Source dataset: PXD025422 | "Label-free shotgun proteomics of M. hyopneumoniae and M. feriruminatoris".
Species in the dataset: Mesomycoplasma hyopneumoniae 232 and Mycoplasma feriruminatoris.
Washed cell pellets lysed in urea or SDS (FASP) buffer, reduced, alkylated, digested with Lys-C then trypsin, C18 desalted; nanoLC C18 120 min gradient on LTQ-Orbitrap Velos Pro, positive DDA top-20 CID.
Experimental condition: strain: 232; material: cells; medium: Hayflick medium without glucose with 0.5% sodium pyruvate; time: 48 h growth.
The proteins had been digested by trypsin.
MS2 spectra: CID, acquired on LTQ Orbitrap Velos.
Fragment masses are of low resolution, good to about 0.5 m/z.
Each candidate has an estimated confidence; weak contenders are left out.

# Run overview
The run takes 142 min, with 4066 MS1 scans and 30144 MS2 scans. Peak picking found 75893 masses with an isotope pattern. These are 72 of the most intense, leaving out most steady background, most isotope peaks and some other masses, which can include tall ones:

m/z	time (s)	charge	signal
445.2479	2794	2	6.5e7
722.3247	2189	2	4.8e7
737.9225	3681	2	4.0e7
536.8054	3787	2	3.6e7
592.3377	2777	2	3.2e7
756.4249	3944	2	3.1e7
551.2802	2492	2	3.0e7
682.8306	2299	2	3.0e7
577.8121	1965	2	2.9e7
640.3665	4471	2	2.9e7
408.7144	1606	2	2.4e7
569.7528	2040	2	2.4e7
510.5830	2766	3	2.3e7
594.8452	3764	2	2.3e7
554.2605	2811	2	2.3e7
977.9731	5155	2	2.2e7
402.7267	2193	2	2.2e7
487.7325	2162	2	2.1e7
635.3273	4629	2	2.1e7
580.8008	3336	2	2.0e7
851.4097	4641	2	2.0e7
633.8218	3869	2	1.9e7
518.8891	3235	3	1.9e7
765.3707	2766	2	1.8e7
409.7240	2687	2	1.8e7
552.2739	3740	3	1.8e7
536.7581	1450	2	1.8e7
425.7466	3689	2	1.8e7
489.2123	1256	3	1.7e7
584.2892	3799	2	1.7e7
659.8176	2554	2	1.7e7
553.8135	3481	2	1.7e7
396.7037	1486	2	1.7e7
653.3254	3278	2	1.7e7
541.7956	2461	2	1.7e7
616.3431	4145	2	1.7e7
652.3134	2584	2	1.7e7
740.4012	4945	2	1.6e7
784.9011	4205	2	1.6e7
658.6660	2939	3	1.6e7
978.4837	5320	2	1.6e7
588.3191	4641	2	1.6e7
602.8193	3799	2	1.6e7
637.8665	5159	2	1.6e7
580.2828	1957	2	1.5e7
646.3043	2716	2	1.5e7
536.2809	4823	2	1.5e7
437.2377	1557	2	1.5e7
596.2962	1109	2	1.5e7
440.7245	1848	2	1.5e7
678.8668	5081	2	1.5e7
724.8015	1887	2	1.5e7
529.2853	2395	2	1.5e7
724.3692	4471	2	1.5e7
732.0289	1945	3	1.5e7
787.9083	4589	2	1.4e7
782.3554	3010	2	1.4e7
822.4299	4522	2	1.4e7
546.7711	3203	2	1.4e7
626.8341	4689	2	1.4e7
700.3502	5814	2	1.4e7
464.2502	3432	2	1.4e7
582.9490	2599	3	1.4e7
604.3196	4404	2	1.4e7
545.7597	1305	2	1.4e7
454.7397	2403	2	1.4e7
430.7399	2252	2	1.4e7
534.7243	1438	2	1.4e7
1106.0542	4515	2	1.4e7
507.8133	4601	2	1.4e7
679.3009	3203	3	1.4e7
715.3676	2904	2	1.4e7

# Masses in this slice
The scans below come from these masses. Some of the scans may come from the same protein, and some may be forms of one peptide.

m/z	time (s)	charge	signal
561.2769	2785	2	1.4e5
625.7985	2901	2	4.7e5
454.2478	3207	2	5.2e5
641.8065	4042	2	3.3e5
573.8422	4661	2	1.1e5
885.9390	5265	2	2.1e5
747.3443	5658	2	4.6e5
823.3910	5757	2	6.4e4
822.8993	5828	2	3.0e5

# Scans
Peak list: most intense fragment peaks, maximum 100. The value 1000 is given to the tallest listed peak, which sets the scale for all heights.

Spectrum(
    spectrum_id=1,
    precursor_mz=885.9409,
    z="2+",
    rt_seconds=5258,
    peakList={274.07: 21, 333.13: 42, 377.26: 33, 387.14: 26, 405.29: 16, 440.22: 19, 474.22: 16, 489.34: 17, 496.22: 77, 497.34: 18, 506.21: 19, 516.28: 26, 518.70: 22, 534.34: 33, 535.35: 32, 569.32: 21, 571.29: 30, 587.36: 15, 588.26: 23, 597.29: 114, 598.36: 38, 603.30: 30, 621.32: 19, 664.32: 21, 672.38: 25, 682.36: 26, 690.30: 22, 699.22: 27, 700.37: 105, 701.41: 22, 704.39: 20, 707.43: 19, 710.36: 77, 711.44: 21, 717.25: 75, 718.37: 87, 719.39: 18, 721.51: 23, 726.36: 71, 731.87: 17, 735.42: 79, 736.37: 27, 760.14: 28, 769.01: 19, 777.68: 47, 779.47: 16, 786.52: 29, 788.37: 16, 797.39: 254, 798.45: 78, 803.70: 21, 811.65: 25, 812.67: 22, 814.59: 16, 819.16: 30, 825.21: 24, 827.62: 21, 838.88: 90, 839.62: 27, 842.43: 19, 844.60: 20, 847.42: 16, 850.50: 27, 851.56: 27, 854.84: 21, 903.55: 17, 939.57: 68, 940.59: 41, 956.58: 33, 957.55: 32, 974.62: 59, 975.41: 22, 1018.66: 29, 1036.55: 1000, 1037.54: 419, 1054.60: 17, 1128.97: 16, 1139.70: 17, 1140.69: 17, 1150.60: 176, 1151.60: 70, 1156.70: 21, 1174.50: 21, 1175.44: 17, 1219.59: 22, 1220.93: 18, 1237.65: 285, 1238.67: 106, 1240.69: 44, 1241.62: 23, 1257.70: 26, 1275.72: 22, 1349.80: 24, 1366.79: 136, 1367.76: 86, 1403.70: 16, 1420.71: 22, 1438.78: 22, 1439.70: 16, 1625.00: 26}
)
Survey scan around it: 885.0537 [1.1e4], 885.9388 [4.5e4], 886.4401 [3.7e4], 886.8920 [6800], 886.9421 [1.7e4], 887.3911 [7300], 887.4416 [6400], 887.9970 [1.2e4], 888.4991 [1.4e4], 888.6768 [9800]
Fragment ions: y2 at 333.13, y3 at 496.22, y4 at 597.29, y5 at 710.36, y6 at 797.39, y8 at 939.57, y9 at 1036.55, y10 at 1150.60, y11 at 1237.65, y12 at 1366.79, b5 at 534.34, b6 at 621.32, b7 at 735.42, b12 at 1174.50, b13 at 1275.72, b14 at 1438.78, y7-H2O at 850.50, y11-H2O at 1219.59, b3-H2O at 274.07, b4-H2O at 387.14, b5-H2O at 516.28, b6-H2O at 603.30, b7-H2O at 717.25, b7-NH3 at 718.37, b10-H2O at 956.58, b12-H2O at 1156.70, b13-H2O at 1257.70, b14-H2O at 1420.71, a4 at 377.26, y3 13C at 497.34, y4 13C at 598.36, y5 13C at 711.44, b7-NH3 13C at 719.39, b7 13C at 736.37, y6 13C at 798.45, y8 13C at 940.59, y9 13C at 1037.54, y10 13C at 1151.60, b12 13C at 1175.44, y11 13C at 1238.67, y12 13C at 1367.76, b14 13C at 1439.70
Leading candidate: FSGLESNPAASLTYWK (99%)
Protein: Solute-binding protein family 5 domain-containing protein (mhp164, Q601N8, Mesomycoplasma hyopneumoniae)

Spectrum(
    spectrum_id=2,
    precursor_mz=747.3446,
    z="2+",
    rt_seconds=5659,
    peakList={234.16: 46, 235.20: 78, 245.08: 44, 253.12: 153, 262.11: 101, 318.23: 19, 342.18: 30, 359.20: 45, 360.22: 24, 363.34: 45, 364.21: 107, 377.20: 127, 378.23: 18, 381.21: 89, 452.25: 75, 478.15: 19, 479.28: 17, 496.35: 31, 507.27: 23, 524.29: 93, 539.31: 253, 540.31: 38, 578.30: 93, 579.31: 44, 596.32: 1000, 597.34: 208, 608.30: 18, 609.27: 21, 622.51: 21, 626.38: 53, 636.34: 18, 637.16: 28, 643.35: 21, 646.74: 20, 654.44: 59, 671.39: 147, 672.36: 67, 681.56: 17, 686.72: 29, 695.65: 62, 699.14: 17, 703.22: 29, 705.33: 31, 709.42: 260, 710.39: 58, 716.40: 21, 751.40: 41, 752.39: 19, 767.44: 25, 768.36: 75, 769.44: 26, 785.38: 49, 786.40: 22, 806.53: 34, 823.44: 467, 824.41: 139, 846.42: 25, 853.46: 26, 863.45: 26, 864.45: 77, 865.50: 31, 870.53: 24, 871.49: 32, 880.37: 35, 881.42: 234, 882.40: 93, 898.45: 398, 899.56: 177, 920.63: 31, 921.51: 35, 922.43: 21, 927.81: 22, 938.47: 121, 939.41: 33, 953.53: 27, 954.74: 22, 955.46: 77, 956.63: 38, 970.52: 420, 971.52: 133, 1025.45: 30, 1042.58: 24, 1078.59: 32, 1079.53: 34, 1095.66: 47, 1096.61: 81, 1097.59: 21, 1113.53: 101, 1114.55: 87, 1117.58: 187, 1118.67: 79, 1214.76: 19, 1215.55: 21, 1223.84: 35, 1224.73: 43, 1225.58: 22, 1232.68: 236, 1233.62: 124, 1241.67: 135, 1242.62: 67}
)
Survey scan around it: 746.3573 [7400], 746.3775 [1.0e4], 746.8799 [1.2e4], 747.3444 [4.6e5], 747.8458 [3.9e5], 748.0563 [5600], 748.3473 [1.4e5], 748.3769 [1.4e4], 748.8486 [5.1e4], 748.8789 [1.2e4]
Fragment ions: y2 at 253.12, y3 at 381.21, y4 at 452.25, y5 at 539.31, y6 at 596.32, y7 at 709.42, y8 at 823.44, y9 at 970.52, y10 at 1117.58, y11 at 1232.68, b2 at 262.11, b3 at 377.20, b4 at 524.29, b5 at 671.39, b6 at 785.38, b7 at 898.45, b8 at 955.46, b9 at 1042.58, b10 at 1113.53, b11 at 1241.67, y2-H2O at 235.20, y3-NH3 at 364.21, y6-H2O at 578.30, y9-NH3 at 953.53, y11-NH3 at 1215.55, b2-NH3 at 245.08, b3-H2O at 359.20, b4-NH3 at 507.27, b5-NH3 at 654.44, b6-H2O at 767.44, b6-NH3 at 768.36, b7-H2O at 880.37, b7-NH3 at 881.42, b8-NH3 at 938.47, b9-NH3 at 1025.45, b10-NH3 at 1096.61, a2 at 234.16, a4 at 496.35, a5 at 643.35, b3 13C at 378.23, y5 13C at 540.31, y6 13C at 597.34, b5 13C at 672.36, y7 13C at 710.39, b6-NH3 13C at 769.44, b6 13C at 786.40, y8 13C at 824.41, b7-NH3 13C at 882.40, b7 13C at 899.56, b8-NH3 13C at 939.41, b8 13C at 956.63, y9 13C at 971.52, b10-NH3 13C at 1097.59, b10 13C at 1114.55, y10 13C at 1118.67, y11 13C at 1233.62, b11 13C at 1242.62
Leading candidate: NFDFFNIGSAQPH (99%)
Protein: Solute-binding protein family 5 domain-containing protein (mhp164, Q601N8, Mesomycoplasma hyopneumoniae)

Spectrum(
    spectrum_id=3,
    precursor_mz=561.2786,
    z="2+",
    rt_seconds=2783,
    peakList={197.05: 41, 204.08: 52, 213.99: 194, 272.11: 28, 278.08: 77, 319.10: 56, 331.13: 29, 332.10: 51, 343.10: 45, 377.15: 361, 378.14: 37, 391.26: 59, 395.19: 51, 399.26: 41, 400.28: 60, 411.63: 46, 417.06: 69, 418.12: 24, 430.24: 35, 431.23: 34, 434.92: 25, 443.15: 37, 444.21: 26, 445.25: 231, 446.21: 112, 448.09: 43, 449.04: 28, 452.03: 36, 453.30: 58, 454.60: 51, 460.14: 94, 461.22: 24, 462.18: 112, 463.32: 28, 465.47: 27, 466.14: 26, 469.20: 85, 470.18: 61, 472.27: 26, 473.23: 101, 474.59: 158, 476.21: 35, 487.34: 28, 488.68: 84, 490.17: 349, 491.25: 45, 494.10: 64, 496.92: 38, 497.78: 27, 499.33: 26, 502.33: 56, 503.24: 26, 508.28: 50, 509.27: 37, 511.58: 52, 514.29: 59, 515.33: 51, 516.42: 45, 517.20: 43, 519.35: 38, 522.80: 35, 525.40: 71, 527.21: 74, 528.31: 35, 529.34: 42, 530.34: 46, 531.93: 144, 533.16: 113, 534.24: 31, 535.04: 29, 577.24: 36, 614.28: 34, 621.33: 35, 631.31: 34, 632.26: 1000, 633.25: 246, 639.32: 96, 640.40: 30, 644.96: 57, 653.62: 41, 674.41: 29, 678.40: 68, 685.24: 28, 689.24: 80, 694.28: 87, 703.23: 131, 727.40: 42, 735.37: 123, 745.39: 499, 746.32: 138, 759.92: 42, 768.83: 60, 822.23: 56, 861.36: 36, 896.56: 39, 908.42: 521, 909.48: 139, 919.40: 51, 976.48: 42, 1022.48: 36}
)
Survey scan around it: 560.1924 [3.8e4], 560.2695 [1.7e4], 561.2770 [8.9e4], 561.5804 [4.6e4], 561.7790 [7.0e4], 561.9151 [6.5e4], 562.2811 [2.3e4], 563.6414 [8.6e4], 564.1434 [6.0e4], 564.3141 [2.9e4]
Fragment ions: y2 at 204.08, y3 at 319.10, y4 at 448.09, y6 at 632.26, y7 at 745.39, y8 at 908.42, y9 at 1022.48, b2 at 213.99, b3 at 377.15, b4 at 490.17, b5 at 577.24, b6 at 674.41, y5-H2O at 527.21, y6-H2O at 614.28, b2-NH3 at 197.05, b4-H2O at 472.27, b4-NH3 at 473.23, a4 at 462.18, b3 13C at 378.14, b4 13C at 491.25, y5-H2O 13C at 528.31, y6 13C at 633.25, y7 13C at 746.32, y8 13C at 909.48
Leading candidate: VNYLSPEDGK (98%)
Protein: Solute-binding protein family 5 domain-containing protein (mhp164, Q601N8, Mesomycoplasma hyopneumoniae)

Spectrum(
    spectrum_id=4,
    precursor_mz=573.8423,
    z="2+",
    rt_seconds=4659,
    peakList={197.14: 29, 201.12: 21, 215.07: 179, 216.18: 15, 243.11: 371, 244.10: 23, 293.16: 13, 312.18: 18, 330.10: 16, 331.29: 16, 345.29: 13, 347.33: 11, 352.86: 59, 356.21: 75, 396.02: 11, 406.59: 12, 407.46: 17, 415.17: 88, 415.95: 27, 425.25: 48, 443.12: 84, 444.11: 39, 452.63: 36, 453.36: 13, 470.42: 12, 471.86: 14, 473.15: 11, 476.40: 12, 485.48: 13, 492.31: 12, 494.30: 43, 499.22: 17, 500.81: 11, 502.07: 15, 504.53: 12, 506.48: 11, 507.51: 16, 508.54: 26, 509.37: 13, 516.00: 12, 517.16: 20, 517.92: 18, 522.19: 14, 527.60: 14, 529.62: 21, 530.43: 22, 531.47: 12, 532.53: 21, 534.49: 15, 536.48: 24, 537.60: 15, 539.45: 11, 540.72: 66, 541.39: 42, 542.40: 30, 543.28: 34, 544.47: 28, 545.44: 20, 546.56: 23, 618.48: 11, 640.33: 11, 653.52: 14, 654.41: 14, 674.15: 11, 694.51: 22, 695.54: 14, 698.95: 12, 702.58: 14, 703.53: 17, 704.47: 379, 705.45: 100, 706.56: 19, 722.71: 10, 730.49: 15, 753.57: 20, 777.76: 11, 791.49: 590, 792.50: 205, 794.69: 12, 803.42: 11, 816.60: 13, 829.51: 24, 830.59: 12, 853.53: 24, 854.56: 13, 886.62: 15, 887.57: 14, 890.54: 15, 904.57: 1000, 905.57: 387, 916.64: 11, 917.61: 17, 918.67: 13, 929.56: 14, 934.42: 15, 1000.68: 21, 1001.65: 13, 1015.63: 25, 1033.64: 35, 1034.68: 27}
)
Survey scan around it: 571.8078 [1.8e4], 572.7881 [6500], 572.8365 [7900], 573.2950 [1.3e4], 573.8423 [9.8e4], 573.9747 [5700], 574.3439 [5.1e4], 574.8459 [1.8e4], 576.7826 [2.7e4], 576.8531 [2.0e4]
Fragment ions: y4 at 494.30, y6 at 704.47, y6(2+) at 352.86, y7 at 791.49, y8 at 904.57, y9 at 1033.64, b2 at 243.11, b3 at 356.21, b4 at 443.12, b9 at 1000.68, y2-NH3 at 201.12, y9-H2O at 1015.63, b4-H2O at 425.25, a2 at 215.07, a4 at 415.17, y6 13C at 705.45, y7 13C at 792.50, y8 13C at 905.57, b9 13C at 1001.65, y9 13C at 1034.68
Leading candidate: LEISPIYLAK (99%)
Protein: Solute-binding protein family 5 domain-containing protein (mhp164, Q601N8, Mesomycoplasma hyopneumoniae)

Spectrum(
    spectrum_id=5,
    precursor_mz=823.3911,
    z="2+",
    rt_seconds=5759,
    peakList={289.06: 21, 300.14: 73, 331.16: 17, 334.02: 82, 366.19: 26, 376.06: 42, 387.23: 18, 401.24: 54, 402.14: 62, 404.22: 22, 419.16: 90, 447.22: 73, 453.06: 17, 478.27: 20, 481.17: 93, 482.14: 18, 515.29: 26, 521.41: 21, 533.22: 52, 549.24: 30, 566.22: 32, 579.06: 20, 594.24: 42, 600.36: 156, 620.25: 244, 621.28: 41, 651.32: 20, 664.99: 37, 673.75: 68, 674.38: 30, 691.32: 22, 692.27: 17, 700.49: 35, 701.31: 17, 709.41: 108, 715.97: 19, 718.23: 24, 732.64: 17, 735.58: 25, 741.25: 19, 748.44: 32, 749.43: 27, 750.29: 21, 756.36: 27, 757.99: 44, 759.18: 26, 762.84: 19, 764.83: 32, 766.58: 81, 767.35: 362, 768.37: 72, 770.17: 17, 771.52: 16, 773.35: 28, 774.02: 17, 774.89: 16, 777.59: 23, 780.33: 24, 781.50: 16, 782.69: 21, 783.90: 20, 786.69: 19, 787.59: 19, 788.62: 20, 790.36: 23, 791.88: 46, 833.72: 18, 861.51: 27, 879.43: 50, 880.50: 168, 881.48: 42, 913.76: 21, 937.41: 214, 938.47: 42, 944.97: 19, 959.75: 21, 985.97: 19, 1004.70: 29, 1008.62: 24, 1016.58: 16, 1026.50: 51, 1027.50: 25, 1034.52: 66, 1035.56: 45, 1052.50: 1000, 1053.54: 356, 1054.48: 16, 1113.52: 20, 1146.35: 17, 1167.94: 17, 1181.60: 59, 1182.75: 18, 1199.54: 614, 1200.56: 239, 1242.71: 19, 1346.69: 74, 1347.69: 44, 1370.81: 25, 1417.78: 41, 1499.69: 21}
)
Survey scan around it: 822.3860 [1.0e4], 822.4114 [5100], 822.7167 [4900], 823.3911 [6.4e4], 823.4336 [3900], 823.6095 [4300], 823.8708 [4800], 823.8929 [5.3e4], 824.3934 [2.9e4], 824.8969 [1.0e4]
Fragment ions: y3 at 404.22, y4 at 533.22, y5 at 620.25, y6 at 767.35, y7 at 880.50, y8 at 937.41, y9 at 1052.50, y10 at 1199.54, y10(2+) at 600.36, y11 at 1346.69, y12 at 1417.78, b3 at 300.14, b4 at 447.22, b5 at 594.24, b6 at 709.41, b8 at 879.43, b9 at 1026.50, b10 at 1113.52, b13 at 1499.69, y4-H2O at 515.29, y9-H2O at 1034.52, y10-H2O at 1181.60, b6-H2O at 691.32, b8-H2O at 861.51, a4 at 419.16, a5 at 566.22, y5 13C at 621.28, y6 13C at 768.37, y7 13C at 881.48, y8 13C at 938.47, b9 13C at 1027.50, y9 13C at 1053.54, y10-H2O 13C at 1182.75, y10 13C at 1200.56, y11 13C at 1347.69
Leading candidate: IDAFFN[Deamidated]GLFSEQEK (99%)
Protein: Solute-binding protein family 5 domain-containing protein (mhp164, Q601N8, Mesomycoplasma hyopneumoniae)

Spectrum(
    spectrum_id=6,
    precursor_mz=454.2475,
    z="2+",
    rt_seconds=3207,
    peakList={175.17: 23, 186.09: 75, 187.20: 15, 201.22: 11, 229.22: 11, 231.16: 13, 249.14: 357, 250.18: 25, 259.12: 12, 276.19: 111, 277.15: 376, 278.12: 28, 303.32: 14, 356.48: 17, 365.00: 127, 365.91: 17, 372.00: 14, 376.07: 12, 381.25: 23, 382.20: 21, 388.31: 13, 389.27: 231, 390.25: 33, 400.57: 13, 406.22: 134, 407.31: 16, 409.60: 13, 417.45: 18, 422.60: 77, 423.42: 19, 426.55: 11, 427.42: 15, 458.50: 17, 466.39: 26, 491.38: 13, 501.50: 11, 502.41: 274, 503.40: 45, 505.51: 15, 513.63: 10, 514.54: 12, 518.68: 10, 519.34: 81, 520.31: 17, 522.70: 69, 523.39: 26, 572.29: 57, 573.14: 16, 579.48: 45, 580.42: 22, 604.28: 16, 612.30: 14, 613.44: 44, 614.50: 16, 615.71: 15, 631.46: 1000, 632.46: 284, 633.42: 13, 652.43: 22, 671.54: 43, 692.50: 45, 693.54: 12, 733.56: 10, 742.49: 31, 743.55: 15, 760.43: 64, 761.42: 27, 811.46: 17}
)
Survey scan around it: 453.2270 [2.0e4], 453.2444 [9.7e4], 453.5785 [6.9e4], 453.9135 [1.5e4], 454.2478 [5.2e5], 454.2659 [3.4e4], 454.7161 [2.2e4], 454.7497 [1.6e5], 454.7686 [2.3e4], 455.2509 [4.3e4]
Fragment ions: y1 at 175.17, y2 at 276.19, y3 at 389.27, y4 at 502.41, y5 at 631.46, y6 at 760.43, b2 at 277.15, b3 at 406.22, b4 at 519.34, y5-H2O at 613.44, y6-H2O at 742.49, a2 at 249.14, y3 13C at 390.25, b3 13C at 407.31, y4 13C at 503.40, b4 13C at 520.31, y5-H2O 13C at 614.50, y6-H2O 13C at 743.55, y6 13C at 761.42
Leading candidate: FEELITR (99%)
Protein: Solute-binding protein family 5 domain-containing protein (mhp164, Q601N8, Mesomycoplasma hyopneumoniae)

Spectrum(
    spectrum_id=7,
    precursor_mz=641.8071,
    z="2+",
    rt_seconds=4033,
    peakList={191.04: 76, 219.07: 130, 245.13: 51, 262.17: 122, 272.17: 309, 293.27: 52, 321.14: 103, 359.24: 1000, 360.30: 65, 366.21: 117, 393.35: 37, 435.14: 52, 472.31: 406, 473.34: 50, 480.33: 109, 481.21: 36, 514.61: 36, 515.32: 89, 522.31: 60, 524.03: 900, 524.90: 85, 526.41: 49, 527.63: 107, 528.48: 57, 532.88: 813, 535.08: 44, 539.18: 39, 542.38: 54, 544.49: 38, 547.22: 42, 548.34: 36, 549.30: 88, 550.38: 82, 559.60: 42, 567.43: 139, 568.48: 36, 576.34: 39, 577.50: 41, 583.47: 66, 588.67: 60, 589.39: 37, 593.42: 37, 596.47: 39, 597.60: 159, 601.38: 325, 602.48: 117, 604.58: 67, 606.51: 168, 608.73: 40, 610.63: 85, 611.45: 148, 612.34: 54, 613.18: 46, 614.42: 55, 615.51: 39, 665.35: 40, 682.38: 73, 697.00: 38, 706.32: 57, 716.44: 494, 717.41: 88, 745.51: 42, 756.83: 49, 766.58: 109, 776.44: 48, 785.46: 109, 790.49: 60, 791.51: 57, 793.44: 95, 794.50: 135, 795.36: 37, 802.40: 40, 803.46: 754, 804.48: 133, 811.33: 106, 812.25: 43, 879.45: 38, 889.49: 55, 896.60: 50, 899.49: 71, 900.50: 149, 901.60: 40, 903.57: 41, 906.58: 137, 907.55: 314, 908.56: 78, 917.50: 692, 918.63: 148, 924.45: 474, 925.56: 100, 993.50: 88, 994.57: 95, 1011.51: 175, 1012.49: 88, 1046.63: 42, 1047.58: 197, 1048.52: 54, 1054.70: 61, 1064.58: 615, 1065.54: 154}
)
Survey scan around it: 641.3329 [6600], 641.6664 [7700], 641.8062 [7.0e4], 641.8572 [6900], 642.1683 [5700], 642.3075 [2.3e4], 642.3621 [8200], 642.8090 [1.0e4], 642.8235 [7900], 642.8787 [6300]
Fragment ions: y2 at 272.17, y3 at 359.24, y4 at 472.31, y5 at 601.38, y6 at 716.44, y7 at 803.46, y8 at 917.50, y9 at 1064.58, y9(2+) at 532.88, y10(2+) at 606.51, b2 at 219.07, b3 at 366.21, b4 at 480.33, b5 at 567.43, b6 at 682.38, b7 at 811.33, b8 at 924.45, b9 at 1011.51, y7-H2O at 785.46, y8-H2O at 899.49, y8-NH3 at 900.50, y9-H2O at 1046.63, b5-H2O at 549.30, b6-NH3 at 665.35, b7-H2O at 793.44, b9-H2O at 993.50, y3 13C at 360.30, y4 13C at 473.34, b4 13C at 481.21, b5 13C at 568.48, y5 13C at 602.48, y6 13C at 717.41, y7 13C at 804.48, b7 13C at 812.25, y8-NH3 13C at 901.60, y8 13C at 918.63, b8 13C at 925.56, b9 13C at 1012.49, y9 13C at 1065.54
Leading candidate: AFFNSDEISPR (99%)
Protein: Solute-binding protein family 5 domain-containing protein (mhp164, Q601N8, Mesomycoplasma hyopneumoniae)

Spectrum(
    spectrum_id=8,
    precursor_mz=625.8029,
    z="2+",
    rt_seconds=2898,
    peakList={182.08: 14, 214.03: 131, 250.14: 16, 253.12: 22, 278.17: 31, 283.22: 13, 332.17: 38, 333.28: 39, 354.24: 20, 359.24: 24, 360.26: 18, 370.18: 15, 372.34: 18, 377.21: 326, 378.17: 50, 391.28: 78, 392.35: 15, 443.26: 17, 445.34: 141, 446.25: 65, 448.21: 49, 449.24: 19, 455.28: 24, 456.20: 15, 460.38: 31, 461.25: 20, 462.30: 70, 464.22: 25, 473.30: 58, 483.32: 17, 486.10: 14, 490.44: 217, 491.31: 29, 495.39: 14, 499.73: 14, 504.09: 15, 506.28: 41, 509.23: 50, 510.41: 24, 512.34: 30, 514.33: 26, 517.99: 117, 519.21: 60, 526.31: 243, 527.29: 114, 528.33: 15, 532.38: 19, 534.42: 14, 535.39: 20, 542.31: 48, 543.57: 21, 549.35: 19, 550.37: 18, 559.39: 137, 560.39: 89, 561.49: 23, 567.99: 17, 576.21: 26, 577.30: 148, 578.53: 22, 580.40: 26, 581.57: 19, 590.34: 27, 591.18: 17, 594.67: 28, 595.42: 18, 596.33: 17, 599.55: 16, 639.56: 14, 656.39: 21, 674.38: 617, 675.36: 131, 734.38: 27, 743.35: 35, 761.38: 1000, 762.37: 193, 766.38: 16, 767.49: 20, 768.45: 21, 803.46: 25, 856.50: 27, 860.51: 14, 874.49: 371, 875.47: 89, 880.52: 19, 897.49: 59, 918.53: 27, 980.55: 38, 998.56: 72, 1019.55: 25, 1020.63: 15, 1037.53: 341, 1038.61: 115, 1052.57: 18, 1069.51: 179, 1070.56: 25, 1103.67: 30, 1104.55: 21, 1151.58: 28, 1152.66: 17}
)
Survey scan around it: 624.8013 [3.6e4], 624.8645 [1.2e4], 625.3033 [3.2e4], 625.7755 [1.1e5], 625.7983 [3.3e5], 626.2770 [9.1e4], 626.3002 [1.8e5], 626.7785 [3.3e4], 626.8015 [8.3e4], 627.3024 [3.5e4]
Relative to scan 3, the neutral mass is about 129.05 Da heavier. Recurring here: that scan's b2, b3 and b4. Shifted by that mass: scan 3's b6 to 803.46 (b7 here), y2 to 333.28 (y3 here), y3 to 448.21 (y4 here), y6 to 761.38 (y7 here), y7 to 874.49 (y8 here).
Fragment ions: y3 at 333.28, y4 at 448.21, y6 at 674.38, y7 at 761.38, y8 at 874.49, y9 at 1037.53, y10 at 1151.58, b2 at 214.03, b3 at 377.21, b4 at 490.44, b7 at 803.46, b8 at 918.53, b10 at 1103.67, y7-H2O at 743.35, y8-H2O at 856.50, y9-H2O at 1019.55, b3-H2O at 359.24, b4-NH3 at 473.30, b5-H2O at 559.39, a4 at 462.30, y5 or b5 at 577.30, b3 13C at 378.17, y4 13C at 449.24, b4 13C at 491.31, y6 13C at 675.36, y7 13C at 762.37, y8 13C at 875.47, y9-H2O 13C at 1020.63, y9 13C at 1038.61, b10 13C at 1104.55, y10 13C at 1152.66
Leading candidate: VNYLSPEDGKE (90%)
Protein: Solute-binding protein family 5 domain-containing protein (mhp164, Q601N8, Mesomycoplasma hyopneumoniae)

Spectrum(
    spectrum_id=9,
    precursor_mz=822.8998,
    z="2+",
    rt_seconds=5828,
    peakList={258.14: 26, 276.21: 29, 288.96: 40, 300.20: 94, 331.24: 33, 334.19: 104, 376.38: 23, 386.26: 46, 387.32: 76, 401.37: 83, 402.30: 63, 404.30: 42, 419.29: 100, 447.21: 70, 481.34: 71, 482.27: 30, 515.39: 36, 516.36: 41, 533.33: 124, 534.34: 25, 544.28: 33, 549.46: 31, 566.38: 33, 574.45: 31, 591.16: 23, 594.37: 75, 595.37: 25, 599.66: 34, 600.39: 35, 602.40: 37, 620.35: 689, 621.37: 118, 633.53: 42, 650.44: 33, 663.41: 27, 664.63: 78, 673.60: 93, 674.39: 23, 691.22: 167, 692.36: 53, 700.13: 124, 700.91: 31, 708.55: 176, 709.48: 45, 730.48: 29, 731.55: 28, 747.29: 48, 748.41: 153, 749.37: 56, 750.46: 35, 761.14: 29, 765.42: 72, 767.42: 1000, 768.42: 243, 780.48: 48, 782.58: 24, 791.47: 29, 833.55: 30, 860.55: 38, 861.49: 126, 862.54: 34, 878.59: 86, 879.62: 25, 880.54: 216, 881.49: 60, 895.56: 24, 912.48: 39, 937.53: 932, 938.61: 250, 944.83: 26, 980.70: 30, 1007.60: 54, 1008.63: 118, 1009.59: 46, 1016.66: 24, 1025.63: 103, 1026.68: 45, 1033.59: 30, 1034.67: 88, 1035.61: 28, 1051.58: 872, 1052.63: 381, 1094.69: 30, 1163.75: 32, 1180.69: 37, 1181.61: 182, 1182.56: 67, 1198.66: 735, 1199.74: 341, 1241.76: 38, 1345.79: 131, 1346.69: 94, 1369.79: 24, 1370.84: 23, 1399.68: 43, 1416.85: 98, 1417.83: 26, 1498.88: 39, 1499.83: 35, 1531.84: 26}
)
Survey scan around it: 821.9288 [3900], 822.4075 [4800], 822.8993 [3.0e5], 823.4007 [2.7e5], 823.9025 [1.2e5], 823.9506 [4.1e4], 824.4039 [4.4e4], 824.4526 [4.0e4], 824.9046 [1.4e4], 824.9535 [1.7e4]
Compared with scan 5, the neutral mass is about 0.98 Da lighter. Recurring here: that scan's b4, b5, y3, y4, y5, y6, y7 and y8.
Fragment ions: y2 at 276.21, y3 at 404.30, y4 at 533.33, y5 at 620.35, y6 at 767.42, y7 at 880.54, y8 at 937.53, y9 at 1051.58, y10 at 1198.66, y11 at 1345.79, y11(2+) at 673.60, y12 at 1416.85, y13 at 1531.84, b3 at 300.20, b4 at 447.21, b5 at 594.37, b6 at 708.55, b7 at 765.42, b8 at 878.59, b9 at 1025.63, b11 at 1241.76, b12 at 1369.79, b13 at 1498.88, y2-H2O at 258.14, y3-H2O at 386.26, y3-NH3 at 387.32, y4-H2O at 515.39, y4-NH3 at 516.36, y5-H2O at 602.40, y9-H2O at 1033.59, y10-H2O at 1180.69, y10-NH3 at 1181.61, y12-H2O(2+) at 700.13, b7-NH3 at 748.41, b8-H2O at 860.55, b8-NH3 at 861.49, b9-H2O at 1007.60, b9-NH3 at 1008.63, b10-H2O at 1094.69, a4 at 419.29, a5 at 566.38, y4 13C at 534.34, b5 13C at 595.37, y5 13C at 621.37, b6 13C at 709.48, y6 13C at 768.42, b8 13C at 879.62, y7 13C at 881.49, y8 13C at 938.61, b9-NH3 13C at 1009.59, b9 13C at 1026.68, y9 13C at 1052.63, y10-NH3 13C at 1182.56, y10 13C at 1199.74, y11 13C at 1346.69, b12 13C at 1370.84, y12 13C at 1417.83, b13 13C at 1499.83
Leading candidate: IDAFFNGLFSEQEK (99%)
Protein: Solute-binding protein family 5 domain-containing protein (mhp164, Q601N8, Mesomycoplasma hyopneumoniae)

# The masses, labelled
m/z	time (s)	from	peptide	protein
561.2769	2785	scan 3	VNYLSPEDGK	mhp164
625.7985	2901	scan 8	VNYLSPEDGKE	mhp164
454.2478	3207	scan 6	FEELITR	mhp164
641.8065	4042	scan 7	AFFNSDEISPR	mhp164
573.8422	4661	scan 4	LEISPIYLAK	mhp164
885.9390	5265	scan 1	FSGLESNPAASLTYWK	mhp164
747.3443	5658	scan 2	NFDFFNIGSAQPH	mhp164
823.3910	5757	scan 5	IDAFFN[Deamidated]GLFSEQEK	mhp164
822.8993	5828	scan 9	IDAFFNGLFSEQEK	mhp164

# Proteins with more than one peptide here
- Scans 1, 2, 3, 4, 5, 6, 7, 8 and 9: 8 peptides of Solute-binding protein family 5 domain-containing protein (mhp164, Q601N8, Mesomycoplasma hyopneumoniae). These scans cover residues 681-693, 698-708, 712-727, 744-760, 809-822 and 882-892 of its 892 residues.